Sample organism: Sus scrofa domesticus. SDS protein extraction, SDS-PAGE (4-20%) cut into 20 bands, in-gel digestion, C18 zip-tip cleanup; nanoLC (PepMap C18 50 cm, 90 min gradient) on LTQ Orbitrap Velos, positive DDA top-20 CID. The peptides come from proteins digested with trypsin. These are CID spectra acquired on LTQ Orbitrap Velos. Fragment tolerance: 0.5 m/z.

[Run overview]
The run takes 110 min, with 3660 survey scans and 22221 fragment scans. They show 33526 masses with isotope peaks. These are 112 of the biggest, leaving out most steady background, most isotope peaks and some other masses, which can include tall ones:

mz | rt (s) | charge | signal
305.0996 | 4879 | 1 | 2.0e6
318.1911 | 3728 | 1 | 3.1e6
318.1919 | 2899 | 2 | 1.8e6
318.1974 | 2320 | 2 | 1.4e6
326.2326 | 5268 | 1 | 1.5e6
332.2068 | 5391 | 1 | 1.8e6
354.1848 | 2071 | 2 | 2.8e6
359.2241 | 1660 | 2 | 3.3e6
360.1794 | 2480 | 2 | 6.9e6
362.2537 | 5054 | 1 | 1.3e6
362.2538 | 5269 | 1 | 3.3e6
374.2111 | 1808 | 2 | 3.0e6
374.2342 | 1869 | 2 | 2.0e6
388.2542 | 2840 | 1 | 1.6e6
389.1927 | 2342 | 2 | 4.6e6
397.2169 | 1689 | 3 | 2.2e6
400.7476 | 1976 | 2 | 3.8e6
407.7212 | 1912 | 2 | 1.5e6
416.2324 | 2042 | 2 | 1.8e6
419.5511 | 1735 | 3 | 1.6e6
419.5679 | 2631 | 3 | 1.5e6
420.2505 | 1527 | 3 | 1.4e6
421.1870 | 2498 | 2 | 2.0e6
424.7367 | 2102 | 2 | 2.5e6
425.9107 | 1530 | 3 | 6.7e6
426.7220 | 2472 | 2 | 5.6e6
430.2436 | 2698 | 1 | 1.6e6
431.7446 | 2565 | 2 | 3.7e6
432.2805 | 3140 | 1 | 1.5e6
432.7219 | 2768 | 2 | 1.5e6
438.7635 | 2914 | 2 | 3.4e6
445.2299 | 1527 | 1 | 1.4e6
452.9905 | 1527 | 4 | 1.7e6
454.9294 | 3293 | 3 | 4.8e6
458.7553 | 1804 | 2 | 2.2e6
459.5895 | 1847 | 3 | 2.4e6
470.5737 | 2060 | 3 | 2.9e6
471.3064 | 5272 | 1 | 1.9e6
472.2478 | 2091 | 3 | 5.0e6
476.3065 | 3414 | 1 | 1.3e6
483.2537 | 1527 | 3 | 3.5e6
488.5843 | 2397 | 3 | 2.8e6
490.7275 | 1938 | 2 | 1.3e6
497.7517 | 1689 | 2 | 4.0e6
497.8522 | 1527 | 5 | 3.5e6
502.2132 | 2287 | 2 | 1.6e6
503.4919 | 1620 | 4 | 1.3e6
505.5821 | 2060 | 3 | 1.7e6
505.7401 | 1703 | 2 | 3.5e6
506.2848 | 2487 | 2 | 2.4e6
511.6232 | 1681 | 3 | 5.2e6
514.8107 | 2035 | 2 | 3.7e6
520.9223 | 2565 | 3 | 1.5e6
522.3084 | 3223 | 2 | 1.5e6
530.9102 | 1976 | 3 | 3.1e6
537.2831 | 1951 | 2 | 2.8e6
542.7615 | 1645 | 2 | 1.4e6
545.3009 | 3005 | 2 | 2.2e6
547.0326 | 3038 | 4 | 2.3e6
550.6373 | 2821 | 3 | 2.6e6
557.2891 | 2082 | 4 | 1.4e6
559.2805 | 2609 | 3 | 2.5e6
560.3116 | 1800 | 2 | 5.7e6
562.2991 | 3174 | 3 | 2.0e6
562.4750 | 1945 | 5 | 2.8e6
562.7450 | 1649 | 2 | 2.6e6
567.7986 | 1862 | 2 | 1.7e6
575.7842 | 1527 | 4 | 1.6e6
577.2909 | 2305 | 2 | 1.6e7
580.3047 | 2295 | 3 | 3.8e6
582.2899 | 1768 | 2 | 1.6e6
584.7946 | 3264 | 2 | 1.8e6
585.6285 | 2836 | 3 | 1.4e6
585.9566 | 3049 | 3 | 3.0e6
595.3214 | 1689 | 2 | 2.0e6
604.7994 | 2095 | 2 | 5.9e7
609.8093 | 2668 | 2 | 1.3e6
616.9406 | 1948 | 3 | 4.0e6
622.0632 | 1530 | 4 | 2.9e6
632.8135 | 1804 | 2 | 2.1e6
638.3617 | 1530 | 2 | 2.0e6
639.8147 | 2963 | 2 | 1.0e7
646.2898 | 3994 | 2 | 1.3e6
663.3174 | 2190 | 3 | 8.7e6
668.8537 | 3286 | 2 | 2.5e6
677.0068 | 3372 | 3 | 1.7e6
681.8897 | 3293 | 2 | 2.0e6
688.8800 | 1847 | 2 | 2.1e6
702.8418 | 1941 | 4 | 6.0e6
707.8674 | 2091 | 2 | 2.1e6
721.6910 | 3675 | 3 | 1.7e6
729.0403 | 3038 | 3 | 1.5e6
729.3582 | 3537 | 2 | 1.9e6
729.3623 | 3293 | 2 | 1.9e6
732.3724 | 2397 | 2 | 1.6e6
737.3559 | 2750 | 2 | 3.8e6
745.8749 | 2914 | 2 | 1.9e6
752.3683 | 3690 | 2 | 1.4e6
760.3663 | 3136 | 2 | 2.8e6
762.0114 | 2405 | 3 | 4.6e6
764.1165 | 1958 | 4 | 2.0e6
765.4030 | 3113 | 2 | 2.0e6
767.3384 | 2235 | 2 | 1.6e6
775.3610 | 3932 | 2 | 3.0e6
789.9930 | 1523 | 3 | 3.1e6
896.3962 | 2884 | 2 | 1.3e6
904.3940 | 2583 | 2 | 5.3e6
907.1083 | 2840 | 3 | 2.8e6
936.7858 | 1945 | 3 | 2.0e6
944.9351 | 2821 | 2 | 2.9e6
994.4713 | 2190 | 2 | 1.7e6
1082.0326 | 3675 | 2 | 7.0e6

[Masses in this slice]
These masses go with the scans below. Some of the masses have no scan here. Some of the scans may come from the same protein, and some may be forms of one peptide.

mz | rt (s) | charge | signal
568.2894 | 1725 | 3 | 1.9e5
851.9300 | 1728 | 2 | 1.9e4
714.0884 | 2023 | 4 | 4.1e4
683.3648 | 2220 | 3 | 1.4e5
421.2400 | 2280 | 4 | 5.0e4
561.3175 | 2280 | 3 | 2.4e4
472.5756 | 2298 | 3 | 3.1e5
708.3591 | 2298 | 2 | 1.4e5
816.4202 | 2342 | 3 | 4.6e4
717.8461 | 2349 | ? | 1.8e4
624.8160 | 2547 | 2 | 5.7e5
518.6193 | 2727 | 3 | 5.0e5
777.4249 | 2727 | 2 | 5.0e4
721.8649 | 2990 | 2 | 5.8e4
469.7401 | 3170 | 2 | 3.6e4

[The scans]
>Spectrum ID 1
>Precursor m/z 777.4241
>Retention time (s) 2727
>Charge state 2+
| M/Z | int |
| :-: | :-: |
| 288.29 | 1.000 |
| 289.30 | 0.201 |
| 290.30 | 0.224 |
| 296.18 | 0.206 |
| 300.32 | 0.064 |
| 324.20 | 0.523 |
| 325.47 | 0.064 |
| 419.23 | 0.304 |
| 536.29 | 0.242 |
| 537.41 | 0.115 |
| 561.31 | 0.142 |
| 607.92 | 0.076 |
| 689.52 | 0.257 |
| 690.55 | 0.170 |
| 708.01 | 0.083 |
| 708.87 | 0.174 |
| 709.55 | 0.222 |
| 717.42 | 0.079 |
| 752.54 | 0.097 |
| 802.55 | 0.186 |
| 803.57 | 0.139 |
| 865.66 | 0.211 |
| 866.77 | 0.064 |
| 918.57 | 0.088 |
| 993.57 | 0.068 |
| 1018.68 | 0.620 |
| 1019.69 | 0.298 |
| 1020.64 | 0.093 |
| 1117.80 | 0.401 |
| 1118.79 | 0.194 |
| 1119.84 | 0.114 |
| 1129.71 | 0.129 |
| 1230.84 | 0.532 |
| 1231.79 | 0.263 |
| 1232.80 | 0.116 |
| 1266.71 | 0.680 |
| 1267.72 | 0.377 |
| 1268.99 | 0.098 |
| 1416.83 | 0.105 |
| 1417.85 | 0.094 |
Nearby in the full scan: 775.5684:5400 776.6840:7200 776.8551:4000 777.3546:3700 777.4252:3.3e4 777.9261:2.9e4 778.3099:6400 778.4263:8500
Fragment matches: 288.29: y2; 561.31: y5; 689.52: y6; 802.55: y7; 1018.68: y9; 1117.80: y10; 1230.84: y11; 1416.83: y12; 708.87: y12 2+; 324.20: b2; 536.29: b4; 752.54: b6; 865.66: b7; 993.57: b8; 1266.71: b11; 419.23: b3-H2O; 296.18: a2; 537.41: b4 13C; 866.77: b7 13C; 1019.69: y9 13C; 1118.79: y10 13C; 1231.79: y11 13C; 1267.72: b11 13C; 1417.85: y12 13C
Sequence: HWLVTDIKGTDIR
ID confidence: high, 99%
Protein: Phosphatidylethanolamine binding protein 4 (PEBP4, A0A4X1VEI0)

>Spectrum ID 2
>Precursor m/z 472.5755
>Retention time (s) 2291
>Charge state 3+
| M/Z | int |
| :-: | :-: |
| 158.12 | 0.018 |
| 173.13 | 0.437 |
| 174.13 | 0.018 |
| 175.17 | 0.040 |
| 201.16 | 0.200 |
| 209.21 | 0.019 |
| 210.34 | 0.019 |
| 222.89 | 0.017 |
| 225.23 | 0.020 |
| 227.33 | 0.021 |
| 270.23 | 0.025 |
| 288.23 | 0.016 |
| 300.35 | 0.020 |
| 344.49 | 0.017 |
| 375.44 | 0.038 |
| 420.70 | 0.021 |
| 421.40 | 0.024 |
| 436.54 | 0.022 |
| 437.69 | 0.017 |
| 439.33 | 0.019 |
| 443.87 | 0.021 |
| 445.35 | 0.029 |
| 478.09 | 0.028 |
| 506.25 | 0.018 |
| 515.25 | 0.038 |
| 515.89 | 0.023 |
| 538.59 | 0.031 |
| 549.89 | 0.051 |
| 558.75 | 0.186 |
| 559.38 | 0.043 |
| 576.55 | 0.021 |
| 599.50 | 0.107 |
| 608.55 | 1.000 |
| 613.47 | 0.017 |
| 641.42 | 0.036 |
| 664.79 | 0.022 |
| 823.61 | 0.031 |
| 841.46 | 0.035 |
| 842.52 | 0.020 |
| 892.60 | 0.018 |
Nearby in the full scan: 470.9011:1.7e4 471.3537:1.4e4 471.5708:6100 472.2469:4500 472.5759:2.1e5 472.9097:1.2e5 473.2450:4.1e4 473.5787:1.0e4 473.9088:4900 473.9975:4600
Fragment matches: 175.17: y1; 375.44: y3; 515.25: y9 2+; 558.75: y10 2+; 608.55: y11 2+; 664.79: y12 2+; 201.16: b2; 841.46: b8; 421.40: b8 2+; 478.09: b9 2+; 270.23: y2-H2O; 445.35: y4-NH3; 549.89: y10-H2O 2+; 599.50: y11-H2O 2+; 173.13: a2; 842.52: b8 13C
Sequence: SLVSHSN[+0.9840]DLSSLR
ID confidence: medium, 80%
Protein: Sperm acrosome associated 9 (A0A4X1T5H9), if the peptide is right

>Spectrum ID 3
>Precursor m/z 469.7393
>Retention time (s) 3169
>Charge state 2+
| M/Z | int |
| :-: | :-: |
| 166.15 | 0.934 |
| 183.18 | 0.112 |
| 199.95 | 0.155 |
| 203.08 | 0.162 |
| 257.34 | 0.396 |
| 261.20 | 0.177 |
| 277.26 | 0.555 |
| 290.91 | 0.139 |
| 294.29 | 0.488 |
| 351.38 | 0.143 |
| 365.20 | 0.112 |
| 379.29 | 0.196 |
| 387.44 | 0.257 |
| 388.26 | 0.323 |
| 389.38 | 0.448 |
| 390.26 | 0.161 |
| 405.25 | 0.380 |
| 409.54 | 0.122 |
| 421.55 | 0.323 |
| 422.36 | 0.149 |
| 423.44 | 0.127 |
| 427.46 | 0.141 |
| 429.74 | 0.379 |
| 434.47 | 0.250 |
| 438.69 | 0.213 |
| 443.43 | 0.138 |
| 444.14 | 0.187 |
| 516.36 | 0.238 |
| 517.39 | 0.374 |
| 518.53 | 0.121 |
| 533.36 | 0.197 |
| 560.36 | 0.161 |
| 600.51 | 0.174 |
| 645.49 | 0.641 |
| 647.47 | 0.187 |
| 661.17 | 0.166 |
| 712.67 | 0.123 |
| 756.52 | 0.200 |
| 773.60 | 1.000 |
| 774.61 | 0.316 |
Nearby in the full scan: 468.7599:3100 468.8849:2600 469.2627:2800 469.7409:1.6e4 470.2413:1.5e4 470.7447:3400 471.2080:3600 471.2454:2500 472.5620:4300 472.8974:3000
Fragment matches: 166.15: y1; 294.29: y2; 422.36: y3; 261.20: b2; 389.38: b3; 517.39: b4; 645.49: b5; 773.60: b6; 277.26: y2-NH3; 533.36: y4-NH3; 756.52: b6-NH3; 390.26: b3 13C; 518.53: b4 13C; 774.61: b6 13C
Sequence: LFQQQQF
ID confidence: high, 98%
Protein: Sperm acrosome associated 9 (A0A4X1T5H9)

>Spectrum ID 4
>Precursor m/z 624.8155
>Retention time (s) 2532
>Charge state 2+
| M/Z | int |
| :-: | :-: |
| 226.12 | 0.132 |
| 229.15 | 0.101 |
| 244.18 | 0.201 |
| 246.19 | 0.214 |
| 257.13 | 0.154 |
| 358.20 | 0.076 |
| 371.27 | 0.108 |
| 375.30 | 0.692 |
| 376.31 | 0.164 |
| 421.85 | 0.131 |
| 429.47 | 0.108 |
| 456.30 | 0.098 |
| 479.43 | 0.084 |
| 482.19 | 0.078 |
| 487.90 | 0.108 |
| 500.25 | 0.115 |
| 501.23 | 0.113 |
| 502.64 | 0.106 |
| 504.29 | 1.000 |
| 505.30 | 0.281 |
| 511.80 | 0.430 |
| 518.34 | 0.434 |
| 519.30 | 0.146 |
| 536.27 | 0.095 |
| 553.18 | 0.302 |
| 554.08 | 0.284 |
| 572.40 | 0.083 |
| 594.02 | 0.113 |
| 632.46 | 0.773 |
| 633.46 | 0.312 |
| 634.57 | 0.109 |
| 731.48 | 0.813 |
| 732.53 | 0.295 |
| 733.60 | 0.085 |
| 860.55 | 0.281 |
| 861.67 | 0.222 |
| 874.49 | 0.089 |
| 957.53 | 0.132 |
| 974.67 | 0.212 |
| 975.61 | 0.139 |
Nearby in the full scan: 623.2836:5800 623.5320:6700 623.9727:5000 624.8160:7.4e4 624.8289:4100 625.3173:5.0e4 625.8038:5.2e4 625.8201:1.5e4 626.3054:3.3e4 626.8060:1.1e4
Fragment matches: 375.30: y3; 504.29: y4; 632.46: y5; 731.48: y6; 860.55: y7; 974.67: y8; 487.90: y8 2+; 553.18: y9 2+; 518.34: b4; 874.49: b7; 358.20: y3-NH3; 957.53: y8-NH3; 257.13: b2-H2O; 371.27: b3-H2O; 500.25: b4-H2O; 376.31: y3 13C; 505.30: y4 13C; 519.30: b4 13C; 633.46: y5 13C; 732.53: y6 13C; 975.61: y8 13C
Sequence: [+42.0106]-TMNEVKESLR
ID confidence: high, 99%
Protein: Sperm acrosome associated 9 (A0A4X1T5H9)

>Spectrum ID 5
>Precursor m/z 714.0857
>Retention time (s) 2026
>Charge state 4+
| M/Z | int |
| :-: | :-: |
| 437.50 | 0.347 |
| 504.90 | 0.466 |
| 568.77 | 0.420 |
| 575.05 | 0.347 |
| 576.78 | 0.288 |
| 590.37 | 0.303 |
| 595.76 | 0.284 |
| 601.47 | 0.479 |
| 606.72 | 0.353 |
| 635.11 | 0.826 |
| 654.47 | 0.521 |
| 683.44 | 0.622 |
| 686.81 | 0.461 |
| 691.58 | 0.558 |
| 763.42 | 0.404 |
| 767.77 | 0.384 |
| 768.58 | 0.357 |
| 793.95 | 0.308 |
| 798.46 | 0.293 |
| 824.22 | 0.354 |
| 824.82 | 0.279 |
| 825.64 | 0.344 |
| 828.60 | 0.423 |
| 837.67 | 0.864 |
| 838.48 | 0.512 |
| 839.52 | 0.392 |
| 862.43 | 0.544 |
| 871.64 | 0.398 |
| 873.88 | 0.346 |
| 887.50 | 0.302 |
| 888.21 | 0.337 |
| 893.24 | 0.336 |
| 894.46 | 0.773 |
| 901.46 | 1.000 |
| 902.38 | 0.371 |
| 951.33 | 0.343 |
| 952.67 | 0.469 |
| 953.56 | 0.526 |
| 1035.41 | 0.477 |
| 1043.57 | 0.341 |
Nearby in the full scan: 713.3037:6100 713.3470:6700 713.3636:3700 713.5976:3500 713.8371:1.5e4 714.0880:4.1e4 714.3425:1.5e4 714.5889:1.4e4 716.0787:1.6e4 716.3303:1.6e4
Fragment matches: 951.33: y15 2+; 654.47: b6; 824.82: b8; 952.67: b9; 798.46: b20 3+; 595.76: y14-H2O 3+
Sequence: IRPISSIGQVQSYM[+15.9949]EHHC[+57.0215]HN[+0.9840]ATDR
ID confidence: medium, 65%
Not ruled out: IRPISSIGQVQSYM[+15.9949]EHHC[+57.0215]HNATDR isolated at M+1 [very low, 10%]; IRPISSIGQ[+0.9840]VQSYM[+15.9949]EHHC[+57.0215]HNATDR [very low, 5%]
Protein: Sperm acrosome associated 9 (A0A4X1T5H9), if the peptide is right

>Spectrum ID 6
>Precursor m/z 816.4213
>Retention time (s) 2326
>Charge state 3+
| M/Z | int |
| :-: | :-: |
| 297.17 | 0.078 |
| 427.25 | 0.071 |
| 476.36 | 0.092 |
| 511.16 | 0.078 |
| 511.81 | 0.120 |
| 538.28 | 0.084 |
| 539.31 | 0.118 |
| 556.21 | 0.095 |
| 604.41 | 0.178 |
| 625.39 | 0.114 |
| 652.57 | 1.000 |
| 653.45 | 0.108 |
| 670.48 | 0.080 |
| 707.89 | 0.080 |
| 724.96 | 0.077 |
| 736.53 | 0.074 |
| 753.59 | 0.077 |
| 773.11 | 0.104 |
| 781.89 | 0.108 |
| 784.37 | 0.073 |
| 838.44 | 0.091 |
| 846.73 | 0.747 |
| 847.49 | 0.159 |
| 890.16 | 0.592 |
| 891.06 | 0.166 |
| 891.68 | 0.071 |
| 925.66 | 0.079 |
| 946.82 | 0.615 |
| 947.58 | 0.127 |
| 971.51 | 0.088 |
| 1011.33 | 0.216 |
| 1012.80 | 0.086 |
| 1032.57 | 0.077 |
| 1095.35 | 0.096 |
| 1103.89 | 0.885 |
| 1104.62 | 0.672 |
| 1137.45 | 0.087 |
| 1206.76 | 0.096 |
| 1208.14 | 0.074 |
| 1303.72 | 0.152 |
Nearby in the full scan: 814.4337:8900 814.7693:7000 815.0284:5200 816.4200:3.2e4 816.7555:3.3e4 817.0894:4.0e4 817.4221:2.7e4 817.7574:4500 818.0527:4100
Fragment matches: 925.66: y8; 511.81: y9 2+; 1206.76: y11; 1303.72: y12; 652.57: y12 2+; 846.73: y15 2+; 890.16: y16 2+; 946.82: y17 2+; 1011.33: y18 2+; 1103.89: y20 2+; 427.25: b4; 556.21: b5; 1137.45: b21 2+; 538.28: b5-H2O; 539.31: b5-NH3
Sequence: IQGQELSPYQPPSPPPKSGFHR
ID confidence: fairly high, 90%
Protein: Phosphatidylethanolamine binding protein 4 (PEBP4, A0A4X1VEI0)

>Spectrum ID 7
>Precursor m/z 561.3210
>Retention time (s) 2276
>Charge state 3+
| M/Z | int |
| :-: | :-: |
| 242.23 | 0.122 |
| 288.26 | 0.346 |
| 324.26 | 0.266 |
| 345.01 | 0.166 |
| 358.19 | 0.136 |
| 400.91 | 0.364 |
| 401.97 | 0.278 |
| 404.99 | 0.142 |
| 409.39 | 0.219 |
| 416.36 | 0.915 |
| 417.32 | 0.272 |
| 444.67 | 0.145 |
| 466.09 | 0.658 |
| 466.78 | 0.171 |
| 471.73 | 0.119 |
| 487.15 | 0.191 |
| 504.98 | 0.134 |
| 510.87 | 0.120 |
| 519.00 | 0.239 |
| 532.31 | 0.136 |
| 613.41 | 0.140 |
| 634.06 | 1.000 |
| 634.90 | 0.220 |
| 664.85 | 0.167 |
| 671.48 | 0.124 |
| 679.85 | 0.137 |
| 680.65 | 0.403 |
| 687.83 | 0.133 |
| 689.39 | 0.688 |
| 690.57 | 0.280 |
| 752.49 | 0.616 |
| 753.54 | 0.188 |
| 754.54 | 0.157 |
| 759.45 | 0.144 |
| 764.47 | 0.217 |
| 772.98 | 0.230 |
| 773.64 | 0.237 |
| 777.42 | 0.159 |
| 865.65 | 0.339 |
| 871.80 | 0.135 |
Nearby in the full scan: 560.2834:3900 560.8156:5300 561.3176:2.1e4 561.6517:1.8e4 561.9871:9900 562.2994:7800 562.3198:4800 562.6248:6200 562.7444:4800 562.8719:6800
Against scan 1, this peptide measures about 128.11 Da heavier. Shared peaks include scan 1's b2, b6 and b7. Shifted by that mass, divided by the ion's charge: that scan's y2 to 416.36 (y3 here), y5 to 689.39 (y6 here), y12 2+ to 772.98 (y13 2+ here).
Fragment matches: 416.36: y3; 689.39: y6; 466.09: y8 2+; 679.85: y12 2+; 772.98: y13 2+; 324.26: b2; 752.49: b6; 865.65: b7; 634.06: b11 2+; 409.39: y7 2+ or a3; 417.32: y3 13C; 753.54: b6 13C
Sequence: HWLVTDIKGTDIRK
ID confidence: fairly high, 90%
Protein: Phosphatidylethanolamine binding protein 4 (PEBP4, A0A4X1VEI0)

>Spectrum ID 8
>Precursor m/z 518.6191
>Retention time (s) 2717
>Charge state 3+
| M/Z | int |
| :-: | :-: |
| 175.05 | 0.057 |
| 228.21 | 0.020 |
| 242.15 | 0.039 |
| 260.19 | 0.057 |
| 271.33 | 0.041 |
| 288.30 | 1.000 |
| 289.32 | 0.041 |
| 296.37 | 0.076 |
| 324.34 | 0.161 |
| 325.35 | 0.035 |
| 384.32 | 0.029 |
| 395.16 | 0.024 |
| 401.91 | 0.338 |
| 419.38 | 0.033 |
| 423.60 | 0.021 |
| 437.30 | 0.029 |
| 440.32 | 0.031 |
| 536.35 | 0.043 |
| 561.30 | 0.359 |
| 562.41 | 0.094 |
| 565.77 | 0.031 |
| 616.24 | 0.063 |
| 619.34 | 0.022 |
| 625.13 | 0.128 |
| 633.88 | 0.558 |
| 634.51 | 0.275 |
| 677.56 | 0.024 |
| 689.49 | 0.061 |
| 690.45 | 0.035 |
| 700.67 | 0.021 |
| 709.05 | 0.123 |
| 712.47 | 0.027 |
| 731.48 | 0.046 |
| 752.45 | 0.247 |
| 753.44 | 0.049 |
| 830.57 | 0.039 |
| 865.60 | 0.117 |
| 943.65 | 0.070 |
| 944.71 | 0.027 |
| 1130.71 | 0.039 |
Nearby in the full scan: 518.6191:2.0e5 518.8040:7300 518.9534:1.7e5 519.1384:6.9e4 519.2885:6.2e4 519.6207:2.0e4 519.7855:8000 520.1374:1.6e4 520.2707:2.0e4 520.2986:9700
Same neutral mass as scan 1, at another charge and at about the same time. The peaks in common include that scan's b2, b4, b6, b7, y2, y5, y6 and y12 2+.
Fragment matches: 175.05: y1; 288.30: y2; 561.30: y5; 689.49: y6; 401.91: y7 2+; 709.05: y12 2+; 324.34: b2; 437.30: b3; 536.35: b4; 752.45: b6; 865.60: b7; 633.88: b11 2+; 271.33: y2-NH3; 419.38: b3-H2O; 619.34: b5-H2O; 625.13: b11-H2O 2+; 562.41: y5 13C; 753.44: b6 13C
Sequence: HWLVTDIKGTDIR
ID confidence: high, 99%
Protein: Phosphatidylethanolamine binding protein 4 (PEBP4, A0A4X1VEI0)

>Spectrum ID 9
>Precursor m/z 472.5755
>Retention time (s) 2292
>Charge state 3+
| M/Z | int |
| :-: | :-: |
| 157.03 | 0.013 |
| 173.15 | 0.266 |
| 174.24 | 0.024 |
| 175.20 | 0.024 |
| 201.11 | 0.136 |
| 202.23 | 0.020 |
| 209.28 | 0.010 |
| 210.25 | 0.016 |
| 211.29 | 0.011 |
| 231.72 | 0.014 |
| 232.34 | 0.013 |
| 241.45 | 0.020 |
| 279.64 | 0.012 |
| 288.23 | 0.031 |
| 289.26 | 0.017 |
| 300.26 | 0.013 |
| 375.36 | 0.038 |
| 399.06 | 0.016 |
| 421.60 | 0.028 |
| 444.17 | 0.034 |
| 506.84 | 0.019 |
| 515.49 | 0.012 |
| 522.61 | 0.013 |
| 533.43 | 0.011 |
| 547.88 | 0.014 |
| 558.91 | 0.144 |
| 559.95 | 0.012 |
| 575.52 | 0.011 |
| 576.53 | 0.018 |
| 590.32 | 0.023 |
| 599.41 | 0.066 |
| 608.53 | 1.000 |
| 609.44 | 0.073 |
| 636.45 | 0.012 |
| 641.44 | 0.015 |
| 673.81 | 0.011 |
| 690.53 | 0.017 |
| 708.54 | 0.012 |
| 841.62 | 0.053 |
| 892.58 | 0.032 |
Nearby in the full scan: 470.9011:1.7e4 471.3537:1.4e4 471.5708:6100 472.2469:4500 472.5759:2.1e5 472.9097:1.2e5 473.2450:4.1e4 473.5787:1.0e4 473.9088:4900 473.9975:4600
Fragment matches: 375.36: y3; 690.53: y6; 892.58: y8; 558.91: y10 2+; 608.53: y11 2+; 201.11: b2; 841.62: b8; 421.60: b8 2+; 599.41: y11-H2O 2+; 173.15: a2
Sequence: SLVSHSN[+0.9840]DLSSLR
ID confidence: fairly high, 95%
Protein: Sperm acrosome associated 9 (A0A4X1T5H9)

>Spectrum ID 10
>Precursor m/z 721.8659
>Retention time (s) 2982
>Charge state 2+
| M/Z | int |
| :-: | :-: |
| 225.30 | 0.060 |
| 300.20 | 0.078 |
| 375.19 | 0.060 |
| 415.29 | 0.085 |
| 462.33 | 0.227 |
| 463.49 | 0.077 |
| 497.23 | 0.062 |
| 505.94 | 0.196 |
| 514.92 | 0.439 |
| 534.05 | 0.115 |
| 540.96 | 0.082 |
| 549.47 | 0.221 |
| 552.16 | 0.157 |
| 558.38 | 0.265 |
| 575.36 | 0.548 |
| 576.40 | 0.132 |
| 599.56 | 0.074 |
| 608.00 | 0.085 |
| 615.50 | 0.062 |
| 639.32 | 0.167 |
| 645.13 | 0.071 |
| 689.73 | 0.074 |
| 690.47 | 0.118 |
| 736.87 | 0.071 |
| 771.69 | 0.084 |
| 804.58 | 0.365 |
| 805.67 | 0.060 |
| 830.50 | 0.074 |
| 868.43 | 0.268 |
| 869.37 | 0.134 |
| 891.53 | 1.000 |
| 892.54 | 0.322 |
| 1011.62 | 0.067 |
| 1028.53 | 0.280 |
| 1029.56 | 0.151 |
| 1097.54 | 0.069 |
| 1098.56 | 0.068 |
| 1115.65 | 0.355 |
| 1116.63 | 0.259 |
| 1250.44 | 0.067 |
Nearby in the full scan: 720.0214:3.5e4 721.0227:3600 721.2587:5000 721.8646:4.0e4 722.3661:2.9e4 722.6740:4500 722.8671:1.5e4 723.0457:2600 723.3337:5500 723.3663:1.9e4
Compared with scan 9, the neutral mass is about 27.01 Da heavier. The peaks in common include that scan's y3 and y6. Moved by the same mass: scan 9's b8 to 868.43.
Fragment matches: 375.19: y3; 462.33: y4; 575.36: y5; 690.47: y6; 804.58: y7; 891.53: y8; 1028.53: y9; 514.92: y9 2+; 1115.65: y10; 608.00: y11 2+; 415.29: b4; 552.16: b5; 639.32: b6; 868.43: b8; 1011.62: y9-NH3; 505.94: y9-H2O 2+; 1097.54: y10-H2O; 549.47: y10-H2O 2+; 300.20: a3; 558.38: y5-NH3 or y10 2+; 463.49: y4 13C; 576.40: y5 13C; 805.67: y7 13C; 869.37: b8 13C; 892.54: y8 13C; 1029.56: y9 13C; 1116.63: y10 13C
Sequence: [+27.9949]-SLVSHSNDLSSLR
ID confidence: fairly high, 90%
Protein: Sperm acrosome associated 9 (A0A4X1T5H9)

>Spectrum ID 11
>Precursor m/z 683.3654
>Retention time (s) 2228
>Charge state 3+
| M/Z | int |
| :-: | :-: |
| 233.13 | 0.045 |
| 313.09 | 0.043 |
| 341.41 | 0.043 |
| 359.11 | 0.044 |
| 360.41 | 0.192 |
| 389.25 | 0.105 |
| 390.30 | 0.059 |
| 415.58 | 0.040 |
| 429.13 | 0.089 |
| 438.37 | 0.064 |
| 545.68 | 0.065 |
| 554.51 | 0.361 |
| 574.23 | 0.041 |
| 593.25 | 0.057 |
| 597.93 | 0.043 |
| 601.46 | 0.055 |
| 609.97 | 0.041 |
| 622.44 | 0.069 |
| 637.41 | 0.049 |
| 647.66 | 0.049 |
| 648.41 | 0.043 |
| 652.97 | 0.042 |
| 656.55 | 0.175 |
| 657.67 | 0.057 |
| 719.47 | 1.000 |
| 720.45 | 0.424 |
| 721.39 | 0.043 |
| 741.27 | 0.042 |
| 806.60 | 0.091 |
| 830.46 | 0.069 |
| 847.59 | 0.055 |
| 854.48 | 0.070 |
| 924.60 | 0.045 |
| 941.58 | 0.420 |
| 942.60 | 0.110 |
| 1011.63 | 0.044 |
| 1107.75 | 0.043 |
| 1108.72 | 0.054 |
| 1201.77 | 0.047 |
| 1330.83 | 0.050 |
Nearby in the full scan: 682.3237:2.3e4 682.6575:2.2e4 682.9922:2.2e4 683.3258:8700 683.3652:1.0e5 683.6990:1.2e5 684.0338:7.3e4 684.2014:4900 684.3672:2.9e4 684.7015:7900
Fragment matches: 341.41: y3; 438.37: y4; 622.44: y6; 719.47: y7; 360.41: y7 2+; 847.59: y8; 1107.75: y10; 554.51: y10 2+; 597.93: y11 2+; 941.58: b9; 1201.77: b11; 601.46: b11 2+; 830.46: y8-NH3; 924.60: b9-NH3; 656.55: b12-H2O 2+; 720.45: y7 13C; 942.60: b9 13C
Sequence: GKIQGQELSPYQPPSPPPK
ID confidence: fairly high, 90%
Protein: Phosphatidylethanolamine binding protein 4 (PEBP4, A0A4X1VEI0)

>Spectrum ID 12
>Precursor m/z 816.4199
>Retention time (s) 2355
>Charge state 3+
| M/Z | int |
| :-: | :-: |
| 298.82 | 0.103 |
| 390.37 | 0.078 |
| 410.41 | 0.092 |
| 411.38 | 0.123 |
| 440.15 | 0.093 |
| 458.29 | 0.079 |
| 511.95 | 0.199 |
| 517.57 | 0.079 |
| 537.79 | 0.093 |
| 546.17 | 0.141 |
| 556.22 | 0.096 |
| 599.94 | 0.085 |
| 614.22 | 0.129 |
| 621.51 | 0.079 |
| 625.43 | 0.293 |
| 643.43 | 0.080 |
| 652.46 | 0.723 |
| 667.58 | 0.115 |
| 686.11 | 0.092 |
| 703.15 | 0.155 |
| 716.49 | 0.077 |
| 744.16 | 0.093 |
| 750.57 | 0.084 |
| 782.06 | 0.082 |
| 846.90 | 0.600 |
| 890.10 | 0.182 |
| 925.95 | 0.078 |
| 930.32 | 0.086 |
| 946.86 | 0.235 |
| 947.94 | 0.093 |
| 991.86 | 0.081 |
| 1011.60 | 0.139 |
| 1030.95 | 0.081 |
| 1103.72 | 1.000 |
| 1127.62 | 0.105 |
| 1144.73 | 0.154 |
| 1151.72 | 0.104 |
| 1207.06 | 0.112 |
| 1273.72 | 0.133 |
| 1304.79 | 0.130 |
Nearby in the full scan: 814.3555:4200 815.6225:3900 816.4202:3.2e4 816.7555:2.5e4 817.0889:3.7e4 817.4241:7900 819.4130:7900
Same precursor as scan 6 and at about the same time. Shared peaks include that scan's b5, y9 2+, y12 2+, y15 2+, y16 2+, y17 2+ and y20 2+.
Fragment matches: 511.95: y9 2+; 652.46: y12 2+; 716.49: y13 2+; 846.90: y15 2+; 890.10: y16 2+; 946.86: y17 2+; 1103.72: y20 2+; 556.22: b5; 1144.73: b10; 621.51: b11 2+; 643.43: y12-H2O 2+; 1127.62: b10-NH3
Sequence: IQGQELSPYQPPSPPPKSGFHR
ID confidence: fairly high, 90%
Protein: Phosphatidylethanolamine binding protein 4 (PEBP4, A0A4X1VEI0)

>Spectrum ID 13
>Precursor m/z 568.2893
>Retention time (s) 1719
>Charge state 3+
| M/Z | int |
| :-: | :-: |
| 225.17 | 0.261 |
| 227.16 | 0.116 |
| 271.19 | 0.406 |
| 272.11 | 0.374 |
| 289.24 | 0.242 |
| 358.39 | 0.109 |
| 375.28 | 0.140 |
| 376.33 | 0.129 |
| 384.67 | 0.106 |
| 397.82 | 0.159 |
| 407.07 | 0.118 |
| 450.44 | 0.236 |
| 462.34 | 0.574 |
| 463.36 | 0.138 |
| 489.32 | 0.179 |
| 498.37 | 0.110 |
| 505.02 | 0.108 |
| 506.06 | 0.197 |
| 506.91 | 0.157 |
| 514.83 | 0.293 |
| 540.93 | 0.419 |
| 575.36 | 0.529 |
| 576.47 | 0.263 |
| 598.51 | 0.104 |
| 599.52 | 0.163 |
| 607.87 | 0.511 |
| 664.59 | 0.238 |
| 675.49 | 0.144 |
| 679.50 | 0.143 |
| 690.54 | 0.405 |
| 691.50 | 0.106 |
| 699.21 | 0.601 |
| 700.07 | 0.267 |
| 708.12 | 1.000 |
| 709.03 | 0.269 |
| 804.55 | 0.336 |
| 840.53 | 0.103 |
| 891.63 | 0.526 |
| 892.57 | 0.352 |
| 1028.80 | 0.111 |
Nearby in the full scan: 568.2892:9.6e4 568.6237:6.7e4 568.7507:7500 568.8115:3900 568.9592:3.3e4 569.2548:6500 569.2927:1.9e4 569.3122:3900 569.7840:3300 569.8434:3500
Relative to scan 10, the neutral mass is about 260.13 Da heavier. Recurring here: scan 10's y3, y4, y5, y6, y7, y8, y9 2+ and y11 2+. Moved by the same mass: that scan's b4 to 675.49 (b6 here).
Fragment matches: 375.28: y3; 462.34: y4; 575.36: y5; 690.54: y6; 804.55: y7; 891.63: y8; 514.83: y9 2+; 607.87: y11 2+; 664.59: y12 2+; 708.12: y13 2+; 289.24: b2; 489.32: b4; 675.49: b6; 407.07: b7 2+; 450.44: b8 2+; 506.06: y9-H2O 2+; 271.19: b2-H2O; 397.82: b7-H2O 2+; 498.37: b9-H2O 2+; 358.39: y3-NH3 or b3-H2O; 463.36: y4 13C; 576.47: y5 13C; 691.50: y6 13C; 892.57: y8 13C
Sequence: C[+57.0215]KSLVSHSNDLSSLR
ID confidence: high, 99%
Protein: Sperm acrosome associated 9 (A0A4X1T5H9)

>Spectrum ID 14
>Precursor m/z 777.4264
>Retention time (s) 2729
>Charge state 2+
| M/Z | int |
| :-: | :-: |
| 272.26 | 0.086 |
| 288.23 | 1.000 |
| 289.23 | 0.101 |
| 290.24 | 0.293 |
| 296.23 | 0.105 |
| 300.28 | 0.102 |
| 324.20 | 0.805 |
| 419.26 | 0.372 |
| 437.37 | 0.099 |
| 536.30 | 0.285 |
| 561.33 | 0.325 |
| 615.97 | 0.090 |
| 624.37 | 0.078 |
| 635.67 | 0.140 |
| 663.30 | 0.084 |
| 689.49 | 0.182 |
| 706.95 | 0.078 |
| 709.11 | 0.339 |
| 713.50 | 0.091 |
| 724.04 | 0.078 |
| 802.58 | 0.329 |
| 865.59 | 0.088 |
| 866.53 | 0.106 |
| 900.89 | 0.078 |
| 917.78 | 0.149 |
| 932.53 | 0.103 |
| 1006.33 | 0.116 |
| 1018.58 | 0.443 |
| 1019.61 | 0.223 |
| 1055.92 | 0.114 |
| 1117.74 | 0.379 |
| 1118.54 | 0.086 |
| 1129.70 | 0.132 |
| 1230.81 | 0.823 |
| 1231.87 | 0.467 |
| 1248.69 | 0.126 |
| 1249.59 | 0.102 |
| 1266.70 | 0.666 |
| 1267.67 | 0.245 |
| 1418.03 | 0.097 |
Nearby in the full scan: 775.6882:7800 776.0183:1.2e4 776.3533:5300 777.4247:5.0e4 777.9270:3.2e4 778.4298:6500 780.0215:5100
Same neutral mass as scan 8, at another charge and at about the same time. The peaks in common include scan 8's b2, b3, b4, b7, y2, y5, y6 and y12 2+.
Fragment matches: 288.23: y2; 561.33: y5; 689.49: y6; 802.58: y7; 1018.58: y9; 1117.74: y10; 1230.81: y11; 615.97: y11 2+; 709.11: y12 2+; 324.20: b2; 437.37: b3; 536.30: b4; 865.59: b7; 1266.70: b11; 419.26: b3-H2O; 1248.69: b11-H2O; 296.23: a2; 1019.61: y9 13C; 1231.87: y11 13C; 1249.59: b11-H2O 13C; 1267.67: b11 13C
Sequence: HWLVTDIKGTDIR
ID confidence: high, 99%
Protein: Phosphatidylethanolamine binding protein 4 (PEBP4, A0A4X1VEI0)

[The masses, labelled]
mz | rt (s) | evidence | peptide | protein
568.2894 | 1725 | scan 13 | C[+57.0215]KSLVSHSNDLSSLR | Sperm acrosome associated 9 (A0A4X1T5H9)
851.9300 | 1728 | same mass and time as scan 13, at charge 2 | C[+57.0215]KSLVSHSNDLSSLR | Sperm acrosome associated 9 (A0A4X1T5H9)
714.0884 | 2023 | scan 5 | IRPISSIGQVQSYM[+15.9949]EHHC[+57.0215]HN[+0.9840]ATDR (uncertain) | Sperm acrosome associated 9 (A0A4X1T5H9), if the peptide is right
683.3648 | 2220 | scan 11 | GKIQGQELSPYQPPSPPPK | PEBP4
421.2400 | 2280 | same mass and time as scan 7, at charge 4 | HWLVTDIKGTDIRK | PEBP4
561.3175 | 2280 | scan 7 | HWLVTDIKGTDIRK | PEBP4
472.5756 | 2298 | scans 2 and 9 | SLVSHSN[+0.9840]DLSSLR | Sperm acrosome associated 9 (A0A4X1T5H9)
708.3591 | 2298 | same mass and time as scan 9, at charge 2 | SLVSHSN[+0.9840]DLSSLR | Sperm acrosome associated 9 (A0A4X1T5H9)
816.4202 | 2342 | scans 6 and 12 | IQGQELSPYQPPSPPPKSGFHR | PEBP4
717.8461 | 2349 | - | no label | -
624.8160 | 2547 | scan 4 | [+42.0106]-TMNEVKESLR | Sperm acrosome associated 9 (A0A4X1T5H9)
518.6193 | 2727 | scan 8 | HWLVTDIKGTDIR | PEBP4
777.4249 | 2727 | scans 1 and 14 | HWLVTDIKGTDIR | PEBP4
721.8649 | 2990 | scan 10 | [+27.9949]-SLVSHSNDLSSLR | Sperm acrosome associated 9 (A0A4X1T5H9)
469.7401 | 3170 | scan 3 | LFQQQQF | Sperm acrosome associated 9 (A0A4X1T5H9)

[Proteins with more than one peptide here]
- Scans 1, 6, 7, 8, 11, 12 and 14: 4 peptides of Phosphatidylethanolamine binding protein 4 (PEBP4, A0A4X1VEI0). These scans cover residues 200-237 of its 310 residues.
- Scans 3, 4, 9, 10 and 13: 4 peptides of Sperm acrosome associated 9 (A0A4X1T5H9). These scans cover residues 2-11, 19-25 and 102-116 of its 223 residues. Scans 2 and 5 may belong here too.